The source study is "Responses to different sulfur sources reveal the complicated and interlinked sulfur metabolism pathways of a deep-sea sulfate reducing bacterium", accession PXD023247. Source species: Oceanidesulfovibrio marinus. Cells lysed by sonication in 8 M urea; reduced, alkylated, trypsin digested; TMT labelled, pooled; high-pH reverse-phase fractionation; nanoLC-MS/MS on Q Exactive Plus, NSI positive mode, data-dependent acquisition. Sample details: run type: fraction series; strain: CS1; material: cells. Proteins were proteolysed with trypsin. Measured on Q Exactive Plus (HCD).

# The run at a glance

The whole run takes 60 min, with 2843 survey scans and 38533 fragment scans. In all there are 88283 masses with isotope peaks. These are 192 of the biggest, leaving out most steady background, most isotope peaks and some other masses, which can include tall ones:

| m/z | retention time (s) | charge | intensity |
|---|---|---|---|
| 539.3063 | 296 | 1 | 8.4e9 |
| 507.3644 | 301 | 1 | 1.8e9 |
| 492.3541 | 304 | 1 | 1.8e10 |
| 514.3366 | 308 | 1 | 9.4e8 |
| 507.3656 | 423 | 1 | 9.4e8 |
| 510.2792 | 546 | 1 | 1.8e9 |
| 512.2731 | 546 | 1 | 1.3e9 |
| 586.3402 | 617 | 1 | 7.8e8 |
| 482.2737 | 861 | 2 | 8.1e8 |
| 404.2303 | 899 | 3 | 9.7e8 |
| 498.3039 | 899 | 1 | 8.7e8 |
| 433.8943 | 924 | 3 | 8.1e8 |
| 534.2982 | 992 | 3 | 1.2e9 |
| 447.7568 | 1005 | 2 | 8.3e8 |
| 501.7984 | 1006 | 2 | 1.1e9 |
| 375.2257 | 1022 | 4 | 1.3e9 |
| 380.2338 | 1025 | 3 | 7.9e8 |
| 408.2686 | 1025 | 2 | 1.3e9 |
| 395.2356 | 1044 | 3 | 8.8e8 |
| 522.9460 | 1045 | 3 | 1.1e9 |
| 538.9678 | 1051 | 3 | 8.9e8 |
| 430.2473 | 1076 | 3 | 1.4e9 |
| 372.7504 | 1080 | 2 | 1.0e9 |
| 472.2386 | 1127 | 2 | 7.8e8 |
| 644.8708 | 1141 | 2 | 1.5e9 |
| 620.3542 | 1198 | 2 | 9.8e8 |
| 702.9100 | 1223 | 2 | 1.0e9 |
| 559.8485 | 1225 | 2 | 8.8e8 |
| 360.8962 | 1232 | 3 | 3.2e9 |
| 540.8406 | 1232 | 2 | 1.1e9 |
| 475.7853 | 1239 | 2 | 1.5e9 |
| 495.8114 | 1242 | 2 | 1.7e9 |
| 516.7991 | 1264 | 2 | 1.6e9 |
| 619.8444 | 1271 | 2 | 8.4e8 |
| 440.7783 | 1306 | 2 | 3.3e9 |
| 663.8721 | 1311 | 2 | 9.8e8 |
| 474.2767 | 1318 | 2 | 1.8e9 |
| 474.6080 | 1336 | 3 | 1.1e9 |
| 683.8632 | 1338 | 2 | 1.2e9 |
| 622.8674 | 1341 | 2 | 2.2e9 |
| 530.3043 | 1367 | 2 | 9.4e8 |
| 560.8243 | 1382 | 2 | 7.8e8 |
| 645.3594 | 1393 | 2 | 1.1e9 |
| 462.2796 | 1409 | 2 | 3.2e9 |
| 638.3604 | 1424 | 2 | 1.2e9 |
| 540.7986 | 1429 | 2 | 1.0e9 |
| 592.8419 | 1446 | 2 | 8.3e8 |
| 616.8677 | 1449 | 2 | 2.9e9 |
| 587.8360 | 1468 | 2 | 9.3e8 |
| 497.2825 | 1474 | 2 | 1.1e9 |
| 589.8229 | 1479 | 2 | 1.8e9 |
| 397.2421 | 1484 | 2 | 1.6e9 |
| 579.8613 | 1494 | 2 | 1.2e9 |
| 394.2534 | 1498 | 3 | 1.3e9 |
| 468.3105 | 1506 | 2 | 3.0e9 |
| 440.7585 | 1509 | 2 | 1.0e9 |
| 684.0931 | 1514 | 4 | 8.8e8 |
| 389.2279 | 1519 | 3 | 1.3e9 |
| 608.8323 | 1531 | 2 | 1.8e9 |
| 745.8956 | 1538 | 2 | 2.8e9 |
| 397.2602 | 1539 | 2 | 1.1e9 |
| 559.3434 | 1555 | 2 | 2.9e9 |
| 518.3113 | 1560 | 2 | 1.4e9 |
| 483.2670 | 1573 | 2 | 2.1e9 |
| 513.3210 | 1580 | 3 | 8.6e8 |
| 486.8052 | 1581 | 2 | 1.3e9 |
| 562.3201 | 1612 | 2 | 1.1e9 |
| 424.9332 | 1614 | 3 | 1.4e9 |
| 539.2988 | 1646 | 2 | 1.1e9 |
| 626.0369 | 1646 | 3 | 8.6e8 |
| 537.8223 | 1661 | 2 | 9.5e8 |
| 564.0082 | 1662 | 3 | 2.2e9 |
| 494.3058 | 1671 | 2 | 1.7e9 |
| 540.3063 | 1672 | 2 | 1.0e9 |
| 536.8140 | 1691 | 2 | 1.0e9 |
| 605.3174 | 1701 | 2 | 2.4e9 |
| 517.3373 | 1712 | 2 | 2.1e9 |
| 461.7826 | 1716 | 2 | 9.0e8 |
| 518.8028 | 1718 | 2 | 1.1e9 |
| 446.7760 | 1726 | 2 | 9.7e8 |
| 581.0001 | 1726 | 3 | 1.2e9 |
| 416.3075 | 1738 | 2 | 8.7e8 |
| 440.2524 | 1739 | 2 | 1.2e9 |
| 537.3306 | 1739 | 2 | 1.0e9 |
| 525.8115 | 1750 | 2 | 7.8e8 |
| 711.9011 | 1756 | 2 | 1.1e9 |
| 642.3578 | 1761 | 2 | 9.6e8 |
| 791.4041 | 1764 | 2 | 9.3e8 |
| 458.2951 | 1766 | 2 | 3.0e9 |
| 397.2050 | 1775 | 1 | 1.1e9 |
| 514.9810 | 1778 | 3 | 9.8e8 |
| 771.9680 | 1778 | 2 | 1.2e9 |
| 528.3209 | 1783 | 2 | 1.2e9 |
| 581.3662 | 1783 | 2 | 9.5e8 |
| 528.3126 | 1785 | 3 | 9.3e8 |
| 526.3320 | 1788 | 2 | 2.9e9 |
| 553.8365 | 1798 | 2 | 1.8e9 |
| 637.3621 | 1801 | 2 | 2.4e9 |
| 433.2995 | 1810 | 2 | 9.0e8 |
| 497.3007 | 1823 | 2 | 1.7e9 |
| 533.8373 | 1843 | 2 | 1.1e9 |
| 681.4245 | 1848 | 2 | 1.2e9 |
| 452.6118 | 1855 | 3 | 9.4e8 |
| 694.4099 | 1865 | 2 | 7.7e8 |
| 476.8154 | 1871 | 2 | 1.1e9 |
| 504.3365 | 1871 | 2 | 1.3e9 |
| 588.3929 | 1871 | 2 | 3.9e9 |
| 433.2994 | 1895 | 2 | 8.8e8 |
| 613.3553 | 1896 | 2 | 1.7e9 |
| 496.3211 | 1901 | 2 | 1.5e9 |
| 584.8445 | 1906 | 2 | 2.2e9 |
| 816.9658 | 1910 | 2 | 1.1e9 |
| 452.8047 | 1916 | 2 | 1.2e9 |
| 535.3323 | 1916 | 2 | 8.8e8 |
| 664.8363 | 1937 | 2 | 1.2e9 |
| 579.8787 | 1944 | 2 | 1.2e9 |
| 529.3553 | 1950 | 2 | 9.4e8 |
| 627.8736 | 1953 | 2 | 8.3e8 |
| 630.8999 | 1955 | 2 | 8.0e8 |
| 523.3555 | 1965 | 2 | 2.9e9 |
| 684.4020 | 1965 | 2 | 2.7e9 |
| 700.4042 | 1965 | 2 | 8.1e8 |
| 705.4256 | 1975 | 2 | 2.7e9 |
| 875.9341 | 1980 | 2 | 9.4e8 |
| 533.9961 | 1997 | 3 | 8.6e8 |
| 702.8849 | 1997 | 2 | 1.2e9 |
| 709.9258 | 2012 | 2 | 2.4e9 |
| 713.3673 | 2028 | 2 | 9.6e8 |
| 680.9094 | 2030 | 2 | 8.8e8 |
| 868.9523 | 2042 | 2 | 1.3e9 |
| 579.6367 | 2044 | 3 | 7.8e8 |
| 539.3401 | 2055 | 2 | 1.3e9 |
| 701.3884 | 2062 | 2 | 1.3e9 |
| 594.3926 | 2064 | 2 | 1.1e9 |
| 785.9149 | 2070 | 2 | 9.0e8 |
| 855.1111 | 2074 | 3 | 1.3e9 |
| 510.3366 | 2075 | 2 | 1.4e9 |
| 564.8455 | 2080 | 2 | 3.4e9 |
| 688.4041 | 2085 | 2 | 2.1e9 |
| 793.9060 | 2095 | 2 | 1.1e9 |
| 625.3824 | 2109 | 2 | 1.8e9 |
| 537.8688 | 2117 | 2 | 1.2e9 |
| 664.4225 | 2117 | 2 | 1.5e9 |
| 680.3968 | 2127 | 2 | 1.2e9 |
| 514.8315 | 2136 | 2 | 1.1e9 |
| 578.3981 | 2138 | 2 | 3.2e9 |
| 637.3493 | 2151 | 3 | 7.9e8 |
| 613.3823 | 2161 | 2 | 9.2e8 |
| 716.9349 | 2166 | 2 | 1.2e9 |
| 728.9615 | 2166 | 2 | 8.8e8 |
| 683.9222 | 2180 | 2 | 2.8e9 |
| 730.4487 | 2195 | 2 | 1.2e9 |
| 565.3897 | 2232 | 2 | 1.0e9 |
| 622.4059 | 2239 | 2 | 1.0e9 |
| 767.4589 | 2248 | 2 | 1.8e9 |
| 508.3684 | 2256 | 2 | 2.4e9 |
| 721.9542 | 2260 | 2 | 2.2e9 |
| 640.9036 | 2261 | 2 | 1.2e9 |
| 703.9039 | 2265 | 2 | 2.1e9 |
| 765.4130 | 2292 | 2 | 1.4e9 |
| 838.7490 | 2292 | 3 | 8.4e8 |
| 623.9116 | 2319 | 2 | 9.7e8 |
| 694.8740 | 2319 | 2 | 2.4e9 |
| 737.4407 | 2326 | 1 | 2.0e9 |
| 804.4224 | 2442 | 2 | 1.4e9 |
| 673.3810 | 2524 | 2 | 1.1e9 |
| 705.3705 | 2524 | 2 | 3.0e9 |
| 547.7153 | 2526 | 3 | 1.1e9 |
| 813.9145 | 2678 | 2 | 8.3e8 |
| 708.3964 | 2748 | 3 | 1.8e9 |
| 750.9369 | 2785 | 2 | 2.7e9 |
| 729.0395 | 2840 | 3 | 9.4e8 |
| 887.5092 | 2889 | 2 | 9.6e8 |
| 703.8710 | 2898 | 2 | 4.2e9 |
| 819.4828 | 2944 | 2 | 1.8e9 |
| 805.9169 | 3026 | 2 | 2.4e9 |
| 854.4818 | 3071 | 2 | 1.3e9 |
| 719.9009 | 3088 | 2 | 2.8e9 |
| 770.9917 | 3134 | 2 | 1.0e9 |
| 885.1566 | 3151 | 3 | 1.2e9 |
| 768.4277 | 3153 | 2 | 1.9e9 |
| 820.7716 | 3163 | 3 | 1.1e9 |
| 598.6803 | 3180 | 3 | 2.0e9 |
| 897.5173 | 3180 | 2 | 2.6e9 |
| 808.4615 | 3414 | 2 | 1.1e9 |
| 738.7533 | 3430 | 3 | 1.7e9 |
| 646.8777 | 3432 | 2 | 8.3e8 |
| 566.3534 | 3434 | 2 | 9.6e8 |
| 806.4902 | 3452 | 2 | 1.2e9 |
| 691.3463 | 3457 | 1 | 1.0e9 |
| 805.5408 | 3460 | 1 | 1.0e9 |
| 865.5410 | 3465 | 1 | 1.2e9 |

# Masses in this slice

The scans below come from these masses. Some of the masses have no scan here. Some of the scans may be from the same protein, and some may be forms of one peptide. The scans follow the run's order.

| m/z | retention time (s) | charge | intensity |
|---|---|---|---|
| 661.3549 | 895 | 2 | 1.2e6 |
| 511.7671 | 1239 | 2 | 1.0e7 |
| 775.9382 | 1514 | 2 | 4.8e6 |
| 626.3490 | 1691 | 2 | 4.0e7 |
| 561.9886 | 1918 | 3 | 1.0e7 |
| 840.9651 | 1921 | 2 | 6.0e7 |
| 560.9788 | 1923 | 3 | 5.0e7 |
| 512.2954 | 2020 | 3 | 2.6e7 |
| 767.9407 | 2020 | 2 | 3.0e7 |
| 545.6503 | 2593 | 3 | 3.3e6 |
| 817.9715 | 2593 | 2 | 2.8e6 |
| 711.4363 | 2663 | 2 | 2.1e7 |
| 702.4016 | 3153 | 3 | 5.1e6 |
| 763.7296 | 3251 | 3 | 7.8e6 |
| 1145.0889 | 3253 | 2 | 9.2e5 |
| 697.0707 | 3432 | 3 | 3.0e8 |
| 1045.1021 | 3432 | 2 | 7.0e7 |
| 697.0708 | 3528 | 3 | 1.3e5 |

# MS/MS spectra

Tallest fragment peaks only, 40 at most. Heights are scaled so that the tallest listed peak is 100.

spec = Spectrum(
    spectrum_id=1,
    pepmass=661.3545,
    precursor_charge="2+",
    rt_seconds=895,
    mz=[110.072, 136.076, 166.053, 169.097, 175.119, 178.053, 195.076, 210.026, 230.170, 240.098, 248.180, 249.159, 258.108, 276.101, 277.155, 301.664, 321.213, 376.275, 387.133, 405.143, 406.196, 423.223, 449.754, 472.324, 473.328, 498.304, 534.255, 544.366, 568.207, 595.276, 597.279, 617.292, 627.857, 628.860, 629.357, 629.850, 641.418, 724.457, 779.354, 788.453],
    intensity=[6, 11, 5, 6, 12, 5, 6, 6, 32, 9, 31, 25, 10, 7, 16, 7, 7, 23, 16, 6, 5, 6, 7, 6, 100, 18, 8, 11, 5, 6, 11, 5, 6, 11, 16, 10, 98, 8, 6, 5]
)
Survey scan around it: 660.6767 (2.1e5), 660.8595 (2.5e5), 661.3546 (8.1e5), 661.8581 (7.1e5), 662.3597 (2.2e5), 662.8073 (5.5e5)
Ion assignments: immonium Y (136.08), int PA (169.10), cleaved tag (230.17), int EQ-H2O (240.10), a2 (249.16), int EQ (258.11), int QM(+15.99) (276.10), b2 (277.16), y4^2 (321.21), y1 (376.28), int EQM(+15.99)-H2O (387.13), int EQM(+15.99) (405.14), b3 (406.20), y2 (473.33), b4 (534.26), y3 (544.37), int YEQM(+15.99) (568.21), b5-CH4SO (617.29), parent-CH4SO^2 (629.36), y4 (641.42), y5-CH4SO (724.46), y5 (788.45)
Best candidate: LYEQM(+15.99)PAPK(+229.16)
Assignment confidence: near certain

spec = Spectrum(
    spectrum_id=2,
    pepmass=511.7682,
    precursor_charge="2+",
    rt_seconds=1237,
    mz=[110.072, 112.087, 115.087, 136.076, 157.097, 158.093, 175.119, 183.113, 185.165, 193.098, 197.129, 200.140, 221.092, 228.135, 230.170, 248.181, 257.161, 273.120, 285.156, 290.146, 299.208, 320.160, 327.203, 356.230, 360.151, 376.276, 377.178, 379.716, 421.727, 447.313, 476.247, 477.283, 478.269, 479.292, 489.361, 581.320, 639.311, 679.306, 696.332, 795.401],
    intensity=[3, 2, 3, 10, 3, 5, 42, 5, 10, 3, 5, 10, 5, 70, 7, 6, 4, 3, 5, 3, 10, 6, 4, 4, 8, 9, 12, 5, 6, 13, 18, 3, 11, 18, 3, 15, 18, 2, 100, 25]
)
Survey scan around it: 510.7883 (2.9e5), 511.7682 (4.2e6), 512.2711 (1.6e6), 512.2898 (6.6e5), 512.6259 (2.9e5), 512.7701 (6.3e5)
Ion assignments: immonium R-NH3 (112.09), immonium Y (136.08), int VG (157.10), y1-NH3 (158.09), y1 (175.12), int GY-CO (193.10), a3 (200.14), int GY (221.09), b3 (228.14), y2-NH3 (273.12), y2 (290.15), a4 (299.21), y5^2 (320.16), b4 (327.20), y3-NH3 (360.15), y3 (377.18), y4 (476.25), y5 (639.31), y6-NH3 (679.31), y6 (696.33), y7 (795.40)
Best candidate: GGLVGYVSDR
Assignment confidence: near certain

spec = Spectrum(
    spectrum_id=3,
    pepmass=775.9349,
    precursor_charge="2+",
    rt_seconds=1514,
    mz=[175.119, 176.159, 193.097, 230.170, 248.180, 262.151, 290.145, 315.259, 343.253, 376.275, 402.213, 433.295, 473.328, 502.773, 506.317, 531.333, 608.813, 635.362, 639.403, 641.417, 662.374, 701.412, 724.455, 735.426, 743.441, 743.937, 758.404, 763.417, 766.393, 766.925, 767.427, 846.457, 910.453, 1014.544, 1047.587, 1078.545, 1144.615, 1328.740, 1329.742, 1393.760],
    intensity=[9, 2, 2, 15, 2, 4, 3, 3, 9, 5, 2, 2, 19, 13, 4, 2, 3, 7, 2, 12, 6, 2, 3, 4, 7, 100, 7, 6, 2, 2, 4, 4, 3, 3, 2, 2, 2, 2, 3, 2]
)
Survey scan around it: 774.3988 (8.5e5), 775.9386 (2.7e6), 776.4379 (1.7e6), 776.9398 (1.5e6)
Compared with scan 1, this peptide measures about 229.16 Da heavier. The peaks in common include that scan's y1, y2 and y4. Shifted by that mass: scan 1's b2 to 506.32, b3 to 635.36, b4 to 763.42.
Ion assignments: cleaved tag (230.17), a1 (315.26), b1 (343.25), y1 (376.28), y2 (473.33), b2 (506.32), b3 (635.36), y4 (641.42), y5-CH4SO (724.46), a4 (735.43), parent-CH4SO^2 (743.94), b4 (763.42), parent-H2O^2 (766.93), parent-NH3^2 (767.43), b5-CH4SO (846.46), b5 (910.45), b7-CH4SO (1014.54), b7 (1078.55), y8-CH4SO (1144.62)
Best candidate: (+229.16)-LYEQM(+15.99)PAPK(+229.16)
Assignment confidence: near certain

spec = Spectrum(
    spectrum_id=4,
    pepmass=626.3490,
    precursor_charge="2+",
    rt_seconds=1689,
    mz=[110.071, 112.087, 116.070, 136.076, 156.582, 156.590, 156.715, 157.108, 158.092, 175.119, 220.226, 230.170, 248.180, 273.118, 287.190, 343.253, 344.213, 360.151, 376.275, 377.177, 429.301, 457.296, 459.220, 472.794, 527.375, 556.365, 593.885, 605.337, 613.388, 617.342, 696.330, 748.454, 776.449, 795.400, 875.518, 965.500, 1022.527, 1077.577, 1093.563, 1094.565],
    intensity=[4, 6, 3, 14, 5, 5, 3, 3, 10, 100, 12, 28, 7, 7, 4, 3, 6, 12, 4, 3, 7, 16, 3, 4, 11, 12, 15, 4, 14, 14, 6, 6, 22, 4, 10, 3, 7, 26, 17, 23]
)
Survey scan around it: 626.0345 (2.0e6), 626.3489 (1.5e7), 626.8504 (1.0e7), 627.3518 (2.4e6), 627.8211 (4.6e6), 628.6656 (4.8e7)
Relative to scan 2, this peptide measures about 229.16 Da heavier. The peaks in common include that scan's y1, y3, y6 and y7. Shifted by that mass: scan 2's b3 to 457.30, b4 to 556.37.
Ion assignments: immonium R-NH3 (112.09), immonium Y (136.08), y1-H2O (157.11), y1-NH3 (158.09), y1 (175.12), cleaved tag (230.17), y2-NH3 (273.12), b1 (287.19), b2 (344.21), y3-NH3 (360.15), y3 (377.18), a3 (429.30), b3 (457.30), y4-NH3 (459.22), b4 (556.37), b5 (613.39), parent-H2O^2 (617.34), y6 (696.33), a6 (748.45), b6 (776.45), y7 (795.40), b7 (875.52), y9 (965.50), b9 (1077.58)
Best candidate: (+229.16)-GGLVGYVSDR
Assignment confidence: near certain

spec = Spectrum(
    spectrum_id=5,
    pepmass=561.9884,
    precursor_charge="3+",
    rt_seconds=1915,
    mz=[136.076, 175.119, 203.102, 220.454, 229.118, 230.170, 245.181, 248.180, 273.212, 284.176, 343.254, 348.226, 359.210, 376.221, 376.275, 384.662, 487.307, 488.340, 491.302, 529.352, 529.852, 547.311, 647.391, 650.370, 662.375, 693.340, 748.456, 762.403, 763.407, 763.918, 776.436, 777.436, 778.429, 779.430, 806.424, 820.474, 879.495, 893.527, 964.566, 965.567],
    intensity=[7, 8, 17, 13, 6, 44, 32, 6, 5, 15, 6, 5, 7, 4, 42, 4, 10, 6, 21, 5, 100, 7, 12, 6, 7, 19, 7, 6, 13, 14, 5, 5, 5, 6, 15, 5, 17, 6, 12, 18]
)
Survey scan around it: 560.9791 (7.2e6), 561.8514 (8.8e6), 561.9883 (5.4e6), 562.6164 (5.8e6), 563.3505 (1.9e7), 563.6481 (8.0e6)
Ion assignments: immonium Y (136.08), cleaved tag (230.17), y1 (376.28), y2 (491.30), y4 (647.39), b4 (693.34), y5 (776.44), y5 M+1 (777.44), a5 (778.43), a5 M+1 (779.43), b5 (806.42)
Best candidate: (+229.16)-DQYGIVEGVDK(+229.16) as its M+3 isotope
Assignment confidence: very likely

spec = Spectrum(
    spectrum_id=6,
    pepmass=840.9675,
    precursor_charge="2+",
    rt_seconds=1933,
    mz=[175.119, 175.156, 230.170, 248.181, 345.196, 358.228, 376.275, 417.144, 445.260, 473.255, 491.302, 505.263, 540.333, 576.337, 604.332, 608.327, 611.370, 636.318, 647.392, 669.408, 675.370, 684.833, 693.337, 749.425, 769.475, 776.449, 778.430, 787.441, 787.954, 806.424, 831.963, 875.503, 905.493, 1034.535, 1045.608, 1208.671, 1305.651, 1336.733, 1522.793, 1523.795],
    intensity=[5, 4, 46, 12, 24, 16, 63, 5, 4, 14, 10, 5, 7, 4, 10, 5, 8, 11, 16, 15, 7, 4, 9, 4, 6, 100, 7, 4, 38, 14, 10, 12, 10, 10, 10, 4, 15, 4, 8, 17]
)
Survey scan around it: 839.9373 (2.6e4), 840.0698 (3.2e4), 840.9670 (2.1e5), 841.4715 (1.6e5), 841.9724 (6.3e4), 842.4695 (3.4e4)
Ion assignments: cleaved tag (230.17), b1 (345.20), y1 (376.28), a2 (445.26), b2 (473.26), y2 (491.30), a3 (608.33), b3 (636.32), y4 (647.39), b4 (693.34), a5 (778.43), b5 (806.42), parent-H2O^2 (831.96), y6 (875.50), b6 (905.49), b7 (1034.54), y8 (1045.61), y9 (1208.67), b10 (1305.65), y10 (1336.73)
Best candidate: (+229.16)-DQYGIVEGVDK(+229.16)
Assignment confidence: near certain

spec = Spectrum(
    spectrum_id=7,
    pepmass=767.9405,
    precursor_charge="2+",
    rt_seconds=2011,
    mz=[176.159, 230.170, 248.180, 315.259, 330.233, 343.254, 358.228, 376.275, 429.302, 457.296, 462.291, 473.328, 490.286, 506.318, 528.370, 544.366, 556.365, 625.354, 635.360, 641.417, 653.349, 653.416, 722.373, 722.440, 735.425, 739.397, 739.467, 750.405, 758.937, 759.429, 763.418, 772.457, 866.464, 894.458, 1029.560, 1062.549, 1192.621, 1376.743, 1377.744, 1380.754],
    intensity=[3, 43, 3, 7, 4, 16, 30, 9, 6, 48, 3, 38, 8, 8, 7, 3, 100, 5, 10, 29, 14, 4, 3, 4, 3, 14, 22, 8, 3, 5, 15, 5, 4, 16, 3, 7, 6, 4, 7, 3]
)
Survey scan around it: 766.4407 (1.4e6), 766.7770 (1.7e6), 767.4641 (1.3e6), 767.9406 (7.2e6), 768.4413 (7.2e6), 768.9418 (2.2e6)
Relative to scan 3, this peptide measures about 15.99 Da lighter. The peaks in common include scan 3's b1, b2, b3, b4, y1, y2 and y4. Moved by the same mass: scan 3's b5 to 894.46, b7 to 1062.55.
Ion assignments: cleaved tag (230.17), a1 (315.26), b1 (343.25), y1 (376.28), y2 (473.33), b2 (506.32), y3 (544.37), b3 (635.36), y4 (641.42), a4 (735.43), parent-H2O^2 (758.94), parent-NH3^2 (759.43), b4 (763.42), y5 (772.46), a5 (866.46), b5 (894.46), y7 (1029.56), b7 (1062.55), y8 (1192.62)
Best candidate: (+229.16)-LYEQMPAPK(+229.16)
Assignment confidence: near certain

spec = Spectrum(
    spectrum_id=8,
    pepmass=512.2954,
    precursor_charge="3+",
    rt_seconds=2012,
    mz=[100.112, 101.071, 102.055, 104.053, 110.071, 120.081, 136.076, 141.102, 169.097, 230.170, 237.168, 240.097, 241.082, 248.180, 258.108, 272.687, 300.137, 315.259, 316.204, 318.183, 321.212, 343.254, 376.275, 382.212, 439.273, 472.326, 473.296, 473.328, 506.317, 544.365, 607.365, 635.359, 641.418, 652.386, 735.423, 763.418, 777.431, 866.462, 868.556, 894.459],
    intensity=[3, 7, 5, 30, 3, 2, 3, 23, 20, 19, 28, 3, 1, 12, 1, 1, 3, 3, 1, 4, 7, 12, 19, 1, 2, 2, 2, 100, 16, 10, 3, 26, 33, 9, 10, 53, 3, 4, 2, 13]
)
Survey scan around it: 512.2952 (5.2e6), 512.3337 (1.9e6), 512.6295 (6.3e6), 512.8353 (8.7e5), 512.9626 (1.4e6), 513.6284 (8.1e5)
Same neutral mass as scan 7, at another charge and at about the same time. Shared peaks include scan 7's b2, b3, b4, b5, y1, y2, y3 and y4.
Ion assignments: immonium Q (101.07), immonium E (102.06), immonium M (104.05), immonium Y (136.08), int PA-CO (141.10), int PA (169.10), cleaved tag (230.17), y2^2 (237.17), int EQ-H2O (240.10), int EQ (258.11), y3^2 (272.69), int MPA (300.14), a1 (315.26), y4^2 (321.21), b1 (343.25), y1 (376.28), y2 (473.33), b2 (506.32), y3 (544.37), a3 (607.37), b3 (635.36), y4 (641.42), a4 (735.42), b4 (763.42), a5 (866.46), b5 (894.46)
Best candidate: (+229.16)-LYEQMPAPK(+229.16)
Assignment confidence: near certain

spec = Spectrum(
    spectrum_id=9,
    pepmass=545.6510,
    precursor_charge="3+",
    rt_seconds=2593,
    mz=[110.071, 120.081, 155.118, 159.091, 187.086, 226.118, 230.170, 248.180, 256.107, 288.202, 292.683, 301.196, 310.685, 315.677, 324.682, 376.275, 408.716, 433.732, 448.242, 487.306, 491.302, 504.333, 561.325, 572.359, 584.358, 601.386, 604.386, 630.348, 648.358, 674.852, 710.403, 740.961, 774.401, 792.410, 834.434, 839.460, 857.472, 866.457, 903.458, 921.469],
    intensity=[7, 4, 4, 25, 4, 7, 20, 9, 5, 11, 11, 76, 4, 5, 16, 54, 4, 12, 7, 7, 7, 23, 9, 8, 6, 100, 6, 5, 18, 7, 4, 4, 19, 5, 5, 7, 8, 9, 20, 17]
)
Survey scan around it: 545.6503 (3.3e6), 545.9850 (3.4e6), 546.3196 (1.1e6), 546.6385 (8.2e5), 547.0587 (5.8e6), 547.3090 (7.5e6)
Ion assignments: immonium W (159.09), int PQ (226.12), cleaved tag (230.17), y3-NH3^2 (292.68), y3^2 (301.20), y1 (376.28), b2 (448.24), y2-NH3 (487.31), y2 (504.33), b3 (561.33), y3-NH3 (584.36), y3 (601.39), b4-H2O (630.35), b4 (648.36), b5 (834.43), b6-CH4SO (857.47), b6-H2O (903.46), b6 (921.47)
Best candidate: (+229.16)-AM(+15.99)ISWSLPQK(+229.16)
Assignment confidence: near certain

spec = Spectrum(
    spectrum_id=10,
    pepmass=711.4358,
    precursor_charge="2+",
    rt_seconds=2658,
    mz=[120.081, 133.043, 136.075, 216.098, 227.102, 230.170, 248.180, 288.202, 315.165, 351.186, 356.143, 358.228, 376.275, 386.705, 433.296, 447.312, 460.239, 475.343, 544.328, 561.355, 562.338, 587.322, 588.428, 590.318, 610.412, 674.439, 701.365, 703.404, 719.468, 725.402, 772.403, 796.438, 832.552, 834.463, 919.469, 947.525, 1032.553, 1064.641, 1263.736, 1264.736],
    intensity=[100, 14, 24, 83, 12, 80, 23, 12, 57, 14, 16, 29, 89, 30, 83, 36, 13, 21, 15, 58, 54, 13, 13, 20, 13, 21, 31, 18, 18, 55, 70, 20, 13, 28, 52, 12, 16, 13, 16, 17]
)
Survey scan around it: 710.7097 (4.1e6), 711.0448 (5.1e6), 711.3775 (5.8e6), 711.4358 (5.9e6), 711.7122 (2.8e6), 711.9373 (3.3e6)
Ion assignments: cleaved tag (230.17), b1 (358.23), y1 (376.28), y2 (475.34), y3 (588.43), b3 (590.32), b4 (703.40), y4 (719.47), y5 (832.55), b6 (947.53), y7 (1064.64)
Best candidate: (+229.16)-QTMIMIVK(+229.16)
Assignment confidence: near certain
Looks chimeric with: (+229.16)-DEINAFLGSGTAYEGK(+229.16) (3+), giving y2 (433.30), y3 (562.34), b3 (587.32), b4 (701.37), y4 (725.40), b5 (772.40), y5 (796.44), b6 (919.47), b7 (1032.55)

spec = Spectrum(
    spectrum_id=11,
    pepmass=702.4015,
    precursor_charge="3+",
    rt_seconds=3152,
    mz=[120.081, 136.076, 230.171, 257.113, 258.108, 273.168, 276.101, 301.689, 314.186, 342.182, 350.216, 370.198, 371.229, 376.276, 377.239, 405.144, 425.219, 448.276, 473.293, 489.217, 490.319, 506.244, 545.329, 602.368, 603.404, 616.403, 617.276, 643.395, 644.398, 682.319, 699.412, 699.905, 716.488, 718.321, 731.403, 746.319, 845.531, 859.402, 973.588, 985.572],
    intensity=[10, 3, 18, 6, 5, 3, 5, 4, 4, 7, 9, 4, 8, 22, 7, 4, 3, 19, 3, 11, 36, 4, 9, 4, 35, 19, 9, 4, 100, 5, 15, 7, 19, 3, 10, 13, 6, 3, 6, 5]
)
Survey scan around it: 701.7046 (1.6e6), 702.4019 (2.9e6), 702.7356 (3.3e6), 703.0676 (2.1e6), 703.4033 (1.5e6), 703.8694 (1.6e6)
Ion assignments: immonium F (120.08), cleaved tag (230.17), int QE (258.11), int M(+15.99)Q (276.10), int PPF (342.18), y1 (376.28), b1 (377.24), int M(+15.99)QE (405.14), b2 (448.28), y2-NH3 (473.29), int PPFM(+15.99) (489.22), y2 (490.32), b3 (545.33), y3 (603.40), a4 (616.40), int PPFM(+15.99)Q (617.28), b4 (644.40), y4 (716.49), y10^2 (731.40), int PPFM(+15.99)QE (746.32), y5 (845.53), y6 (973.59), b7 (985.57)
Best candidate: (+229.16)-FAPVPPFM(+15.99)QEILNK(+229.16)
Assignment confidence: near certain

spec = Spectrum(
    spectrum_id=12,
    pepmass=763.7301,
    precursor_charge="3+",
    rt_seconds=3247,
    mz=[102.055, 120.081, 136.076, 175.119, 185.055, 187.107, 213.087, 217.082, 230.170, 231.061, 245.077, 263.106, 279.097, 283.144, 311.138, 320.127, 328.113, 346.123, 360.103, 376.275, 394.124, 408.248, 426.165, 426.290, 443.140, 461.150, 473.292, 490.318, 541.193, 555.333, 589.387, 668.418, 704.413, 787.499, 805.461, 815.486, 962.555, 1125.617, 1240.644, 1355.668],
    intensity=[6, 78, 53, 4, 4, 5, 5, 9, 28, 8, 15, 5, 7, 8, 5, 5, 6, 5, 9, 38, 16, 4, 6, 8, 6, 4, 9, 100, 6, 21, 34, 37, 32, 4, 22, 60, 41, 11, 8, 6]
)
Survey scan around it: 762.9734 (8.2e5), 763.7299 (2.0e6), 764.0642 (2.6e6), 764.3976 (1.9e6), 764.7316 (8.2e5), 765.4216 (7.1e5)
Ion assignments: immonium E (102.06), immonium F (120.08), immonium Y (136.08), int TD (217.08), cleaved tag (230.17), int DD (231.06), int DE (245.08), int YD (279.10), int FY-CO (283.14), int FY (311.14), int DET-H2O (328.11), int DET (346.12), int DDE (360.10), y1 (376.28), int YDD (394.12), int FYD (426.17), b2 (426.29), int DDET (461.15), y2-NH3 (473.29), y2 (490.32), int FYDD (541.19), b3 (555.33), y3 (589.39), b4 (668.42), y4 (704.41), y5 (805.46), b5 (815.49), b6 (962.56), b7 (1125.62), b8 (1240.64), b9 (1355.67)
Best candidate: (+229.16)-PVELFFYDDETDVNK(+229.16)
Assignment confidence: near certain

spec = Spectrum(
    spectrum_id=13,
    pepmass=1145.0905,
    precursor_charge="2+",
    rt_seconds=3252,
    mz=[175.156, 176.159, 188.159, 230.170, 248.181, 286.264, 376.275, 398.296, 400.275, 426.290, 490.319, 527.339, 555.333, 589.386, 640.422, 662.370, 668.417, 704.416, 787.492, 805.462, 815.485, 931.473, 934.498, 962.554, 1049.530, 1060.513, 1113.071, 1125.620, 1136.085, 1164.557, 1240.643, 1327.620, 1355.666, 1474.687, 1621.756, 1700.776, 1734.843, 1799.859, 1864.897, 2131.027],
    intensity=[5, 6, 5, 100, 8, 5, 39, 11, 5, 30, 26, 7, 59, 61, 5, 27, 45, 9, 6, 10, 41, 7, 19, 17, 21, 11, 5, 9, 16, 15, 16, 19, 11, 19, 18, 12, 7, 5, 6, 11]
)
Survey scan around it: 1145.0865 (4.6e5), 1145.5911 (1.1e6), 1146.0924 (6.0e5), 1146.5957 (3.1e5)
Same neutral mass as scan 12, at another charge and at about the same time. Shared peaks include scan 12's b7, b8, b9, y1, y2, y3, y4 and y5.
Ion assignments: cleaved tag (230.17), y1 (376.28), a2 (398.30), b2 (426.29), y2 (490.32), a3 (527.34), b3 (555.33), y3 (589.39), a4 (640.42), b4 (668.42), y4 (704.42), a5 (787.49), y5 (805.46), b5 (815.49), y6 (934.50), b6 (962.55), y7 (1049.53), b7 (1125.62), parent-H2O^2 (1136.09), y8 (1164.56), b8 (1240.64), y9 (1327.62), b9 (1355.67), y10 (1474.69), y11 (1621.76), b12 (1700.78), y12 (1734.84), b13 (1799.86)
Best candidate: (+229.16)-PVELFFYDDETDVNK(+229.16)
Assignment confidence: near certain

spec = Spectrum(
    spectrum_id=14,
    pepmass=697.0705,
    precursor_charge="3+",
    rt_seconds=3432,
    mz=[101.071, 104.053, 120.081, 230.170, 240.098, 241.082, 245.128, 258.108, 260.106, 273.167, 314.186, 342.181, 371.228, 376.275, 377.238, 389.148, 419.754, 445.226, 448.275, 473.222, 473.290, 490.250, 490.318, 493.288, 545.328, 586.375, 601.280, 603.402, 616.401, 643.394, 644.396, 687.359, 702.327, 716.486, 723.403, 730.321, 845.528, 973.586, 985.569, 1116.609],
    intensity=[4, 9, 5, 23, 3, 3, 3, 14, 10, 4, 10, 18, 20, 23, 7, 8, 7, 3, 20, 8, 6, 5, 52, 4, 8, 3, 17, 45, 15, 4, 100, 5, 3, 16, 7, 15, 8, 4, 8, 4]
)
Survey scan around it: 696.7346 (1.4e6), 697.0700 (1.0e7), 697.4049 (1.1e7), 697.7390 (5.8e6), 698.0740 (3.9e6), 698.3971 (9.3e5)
Relative to scan 11, this peptide measures about 15.99 Da lighter. Shared peaks include that scan's b4, b7, y1, y2, y3, y4, y5 and y6. Moved by the same mass, divided by the ion's charge: scan 11's y10^2 to 723.40.
Ion assignments: immonium Q (101.07), immonium M (104.05), immonium F (120.08), cleaved tag (230.17), int QE-H2O (240.10), int PF (245.13), int QE (258.11), int MQ (260.11), int PPF (342.18), y1 (376.28), b1 (377.24), int MQE (389.15), b2 (448.28), int PPFM (473.22), y2-NH3 (473.29), y2 (490.32), b3 (545.33), y3-NH3 (586.38), int PPFMQ (601.28), y3 (603.40), a4 (616.40), b4 (644.40), y4 (716.49), y10^2 (723.40), int PPFMQE (730.32), y5 (845.53), y6 (973.59), b7 (985.57), b8 (1116.61)
Best candidate: (+229.16)-FAPVPPFMQEILNK(+229.16)
Assignment confidence: near certain

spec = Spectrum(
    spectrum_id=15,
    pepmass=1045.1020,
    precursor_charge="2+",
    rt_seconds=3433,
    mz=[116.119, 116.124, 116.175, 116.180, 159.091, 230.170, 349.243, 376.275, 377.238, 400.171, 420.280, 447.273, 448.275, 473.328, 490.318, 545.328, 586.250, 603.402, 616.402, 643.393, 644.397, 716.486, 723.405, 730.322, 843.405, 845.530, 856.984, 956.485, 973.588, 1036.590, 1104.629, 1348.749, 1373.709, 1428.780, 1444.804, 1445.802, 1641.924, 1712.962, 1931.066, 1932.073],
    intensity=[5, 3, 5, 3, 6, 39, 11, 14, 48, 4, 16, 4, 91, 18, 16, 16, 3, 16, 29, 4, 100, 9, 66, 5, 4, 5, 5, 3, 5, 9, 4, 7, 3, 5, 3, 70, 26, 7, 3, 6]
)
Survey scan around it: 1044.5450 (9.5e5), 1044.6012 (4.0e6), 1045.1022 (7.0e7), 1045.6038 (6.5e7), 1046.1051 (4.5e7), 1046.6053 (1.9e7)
Same neutral mass as scan 14, in a different charge state and at about the same time. Recurring here: that scan's b4, y1, y2, y3, y4, y5, y6 and y10^2.
Ion assignments: cleaved tag (230.17), a1 (349.24), y1 (376.28), b1 (377.24), a2 (420.28), b2 (448.28), y2 (490.32), b3 (545.33), y3 (603.40), a4 (616.40), b4 (644.40), y4 (716.49), y10^2 (723.41), int PPFMQE (730.32), y5 (845.53), y13^2 (856.98), y6 (973.59), parent-NH3^2 (1036.59), y7 (1104.63), y9 (1348.75), b10 (1373.71), y10-NH3 (1428.78), y10 (1445.80), y12 (1641.92), y13 (1712.96)
Best candidate: (+229.16)-FAPVPPFMQEILNK(+229.16)
Assignment confidence: near certain

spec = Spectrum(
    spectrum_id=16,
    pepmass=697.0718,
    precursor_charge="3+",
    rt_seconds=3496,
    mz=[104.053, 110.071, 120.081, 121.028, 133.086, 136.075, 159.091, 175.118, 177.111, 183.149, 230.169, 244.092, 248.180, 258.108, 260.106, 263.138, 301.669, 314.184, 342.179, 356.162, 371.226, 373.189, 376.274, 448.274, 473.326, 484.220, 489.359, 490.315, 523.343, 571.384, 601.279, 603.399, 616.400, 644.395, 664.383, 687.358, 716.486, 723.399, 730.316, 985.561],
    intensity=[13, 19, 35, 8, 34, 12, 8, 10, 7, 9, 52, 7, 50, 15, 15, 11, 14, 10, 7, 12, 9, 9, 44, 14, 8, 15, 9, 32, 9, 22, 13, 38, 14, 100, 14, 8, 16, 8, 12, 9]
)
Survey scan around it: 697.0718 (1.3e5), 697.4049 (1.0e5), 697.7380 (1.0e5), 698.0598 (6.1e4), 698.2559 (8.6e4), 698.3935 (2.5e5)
The same precursor as scan 14. The peaks in common include scan 14's b2, b4, b7, y1, y2, y3, y4 and y10^2.
Ion assignments: immonium M (104.05), immonium F (120.08), cleaved tag (230.17), int QE (258.11), int MQ (260.11), int PPF (342.18), y1 (376.27), b2 (448.27), y2 (490.32), int PPFMQ (601.28), y3 (603.40), a4 (616.40), b4 (644.40), y4 (716.49), y10^2 (723.40), int PPFMQE (730.32), b7 (985.56)
Best candidate: (+229.16)-FAPVPPFMQEILNK(+229.16)
Assignment confidence: near certain

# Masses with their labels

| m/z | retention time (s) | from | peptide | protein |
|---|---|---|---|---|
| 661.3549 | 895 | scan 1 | LYEQM(+15.99)PAPK(+229.16) | nuoB |
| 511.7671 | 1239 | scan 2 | GGLVGYVSDR | leuD |
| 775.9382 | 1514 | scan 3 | (+229.16)-LYEQM(+15.99)PAPK(+229.16) | nuoB |
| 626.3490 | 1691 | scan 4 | (+229.16)-GGLVGYVSDR | leuD |
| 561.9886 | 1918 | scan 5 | (+229.16)-DQYGIVEGVDK(+229.16) as its M+3 isotope | nuoB |
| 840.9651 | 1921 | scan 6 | (+229.16)-DQYGIVEGVDK(+229.16) | nuoB |
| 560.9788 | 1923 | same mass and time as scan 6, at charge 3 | (+229.16)-DQYGIVEGVDK(+229.16) | nuoB |
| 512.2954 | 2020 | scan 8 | (+229.16)-LYEQMPAPK(+229.16) | nuoB |
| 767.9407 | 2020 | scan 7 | (+229.16)-LYEQMPAPK(+229.16) | nuoB |
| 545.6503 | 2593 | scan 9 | (+229.16)-AM(+15.99)ISWSLPQK(+229.16) | nuoB |
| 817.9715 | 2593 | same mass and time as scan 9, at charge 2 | (+229.16)-AM(+15.99)ISWSLPQK(+229.16) | nuoB |
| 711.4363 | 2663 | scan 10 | (+229.16)-QTMIMIVK(+229.16) | ABC transporter substrate-binding protein (A0ABX6NF42) |
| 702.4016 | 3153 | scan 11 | (+229.16)-FAPVPPFM(+15.99)QEILNK(+229.16) | leuD |
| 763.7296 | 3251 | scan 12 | (+229.16)-PVELFFYDDETDVNK(+229.16) | ABC transporter substrate-binding protein (A0ABX6NF42) |
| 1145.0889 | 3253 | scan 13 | (+229.16)-PVELFFYDDETDVNK(+229.16) | ABC transporter substrate-binding protein (A0ABX6NF42) |
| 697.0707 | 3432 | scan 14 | (+229.16)-FAPVPPFMQEILNK(+229.16) | leuD |
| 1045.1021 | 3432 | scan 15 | (+229.16)-FAPVPPFMQEILNK(+229.16) | leuD |
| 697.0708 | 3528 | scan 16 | (+229.16)-FAPVPPFMQEILNK(+229.16) | leuD |

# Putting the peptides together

- Scans 1, 3, 5, 6, 7, 8 and 9: 3 peptides of NADH-quinone oxidoreductase subunit B (nuoB, A0A6P1ZN19). These scans cover residues 17-26, 95-103 and 122-132 of its 181 residues.
- Scans 2, 4, 11, 14, 15 and 16: 2 peptides of 3-isopropylmalate dehydratase small subunit (leuD, A0A6P1ZJS0). These scans cover residues 140-163 of its 169 residues.
- Scans 10, 12 and 13: 2 peptides of ABC transporter substrate-binding protein (E8L03_09810, A0ABX6NF42). These scans cover residues 52-59 and 71-85 of its 385 residues.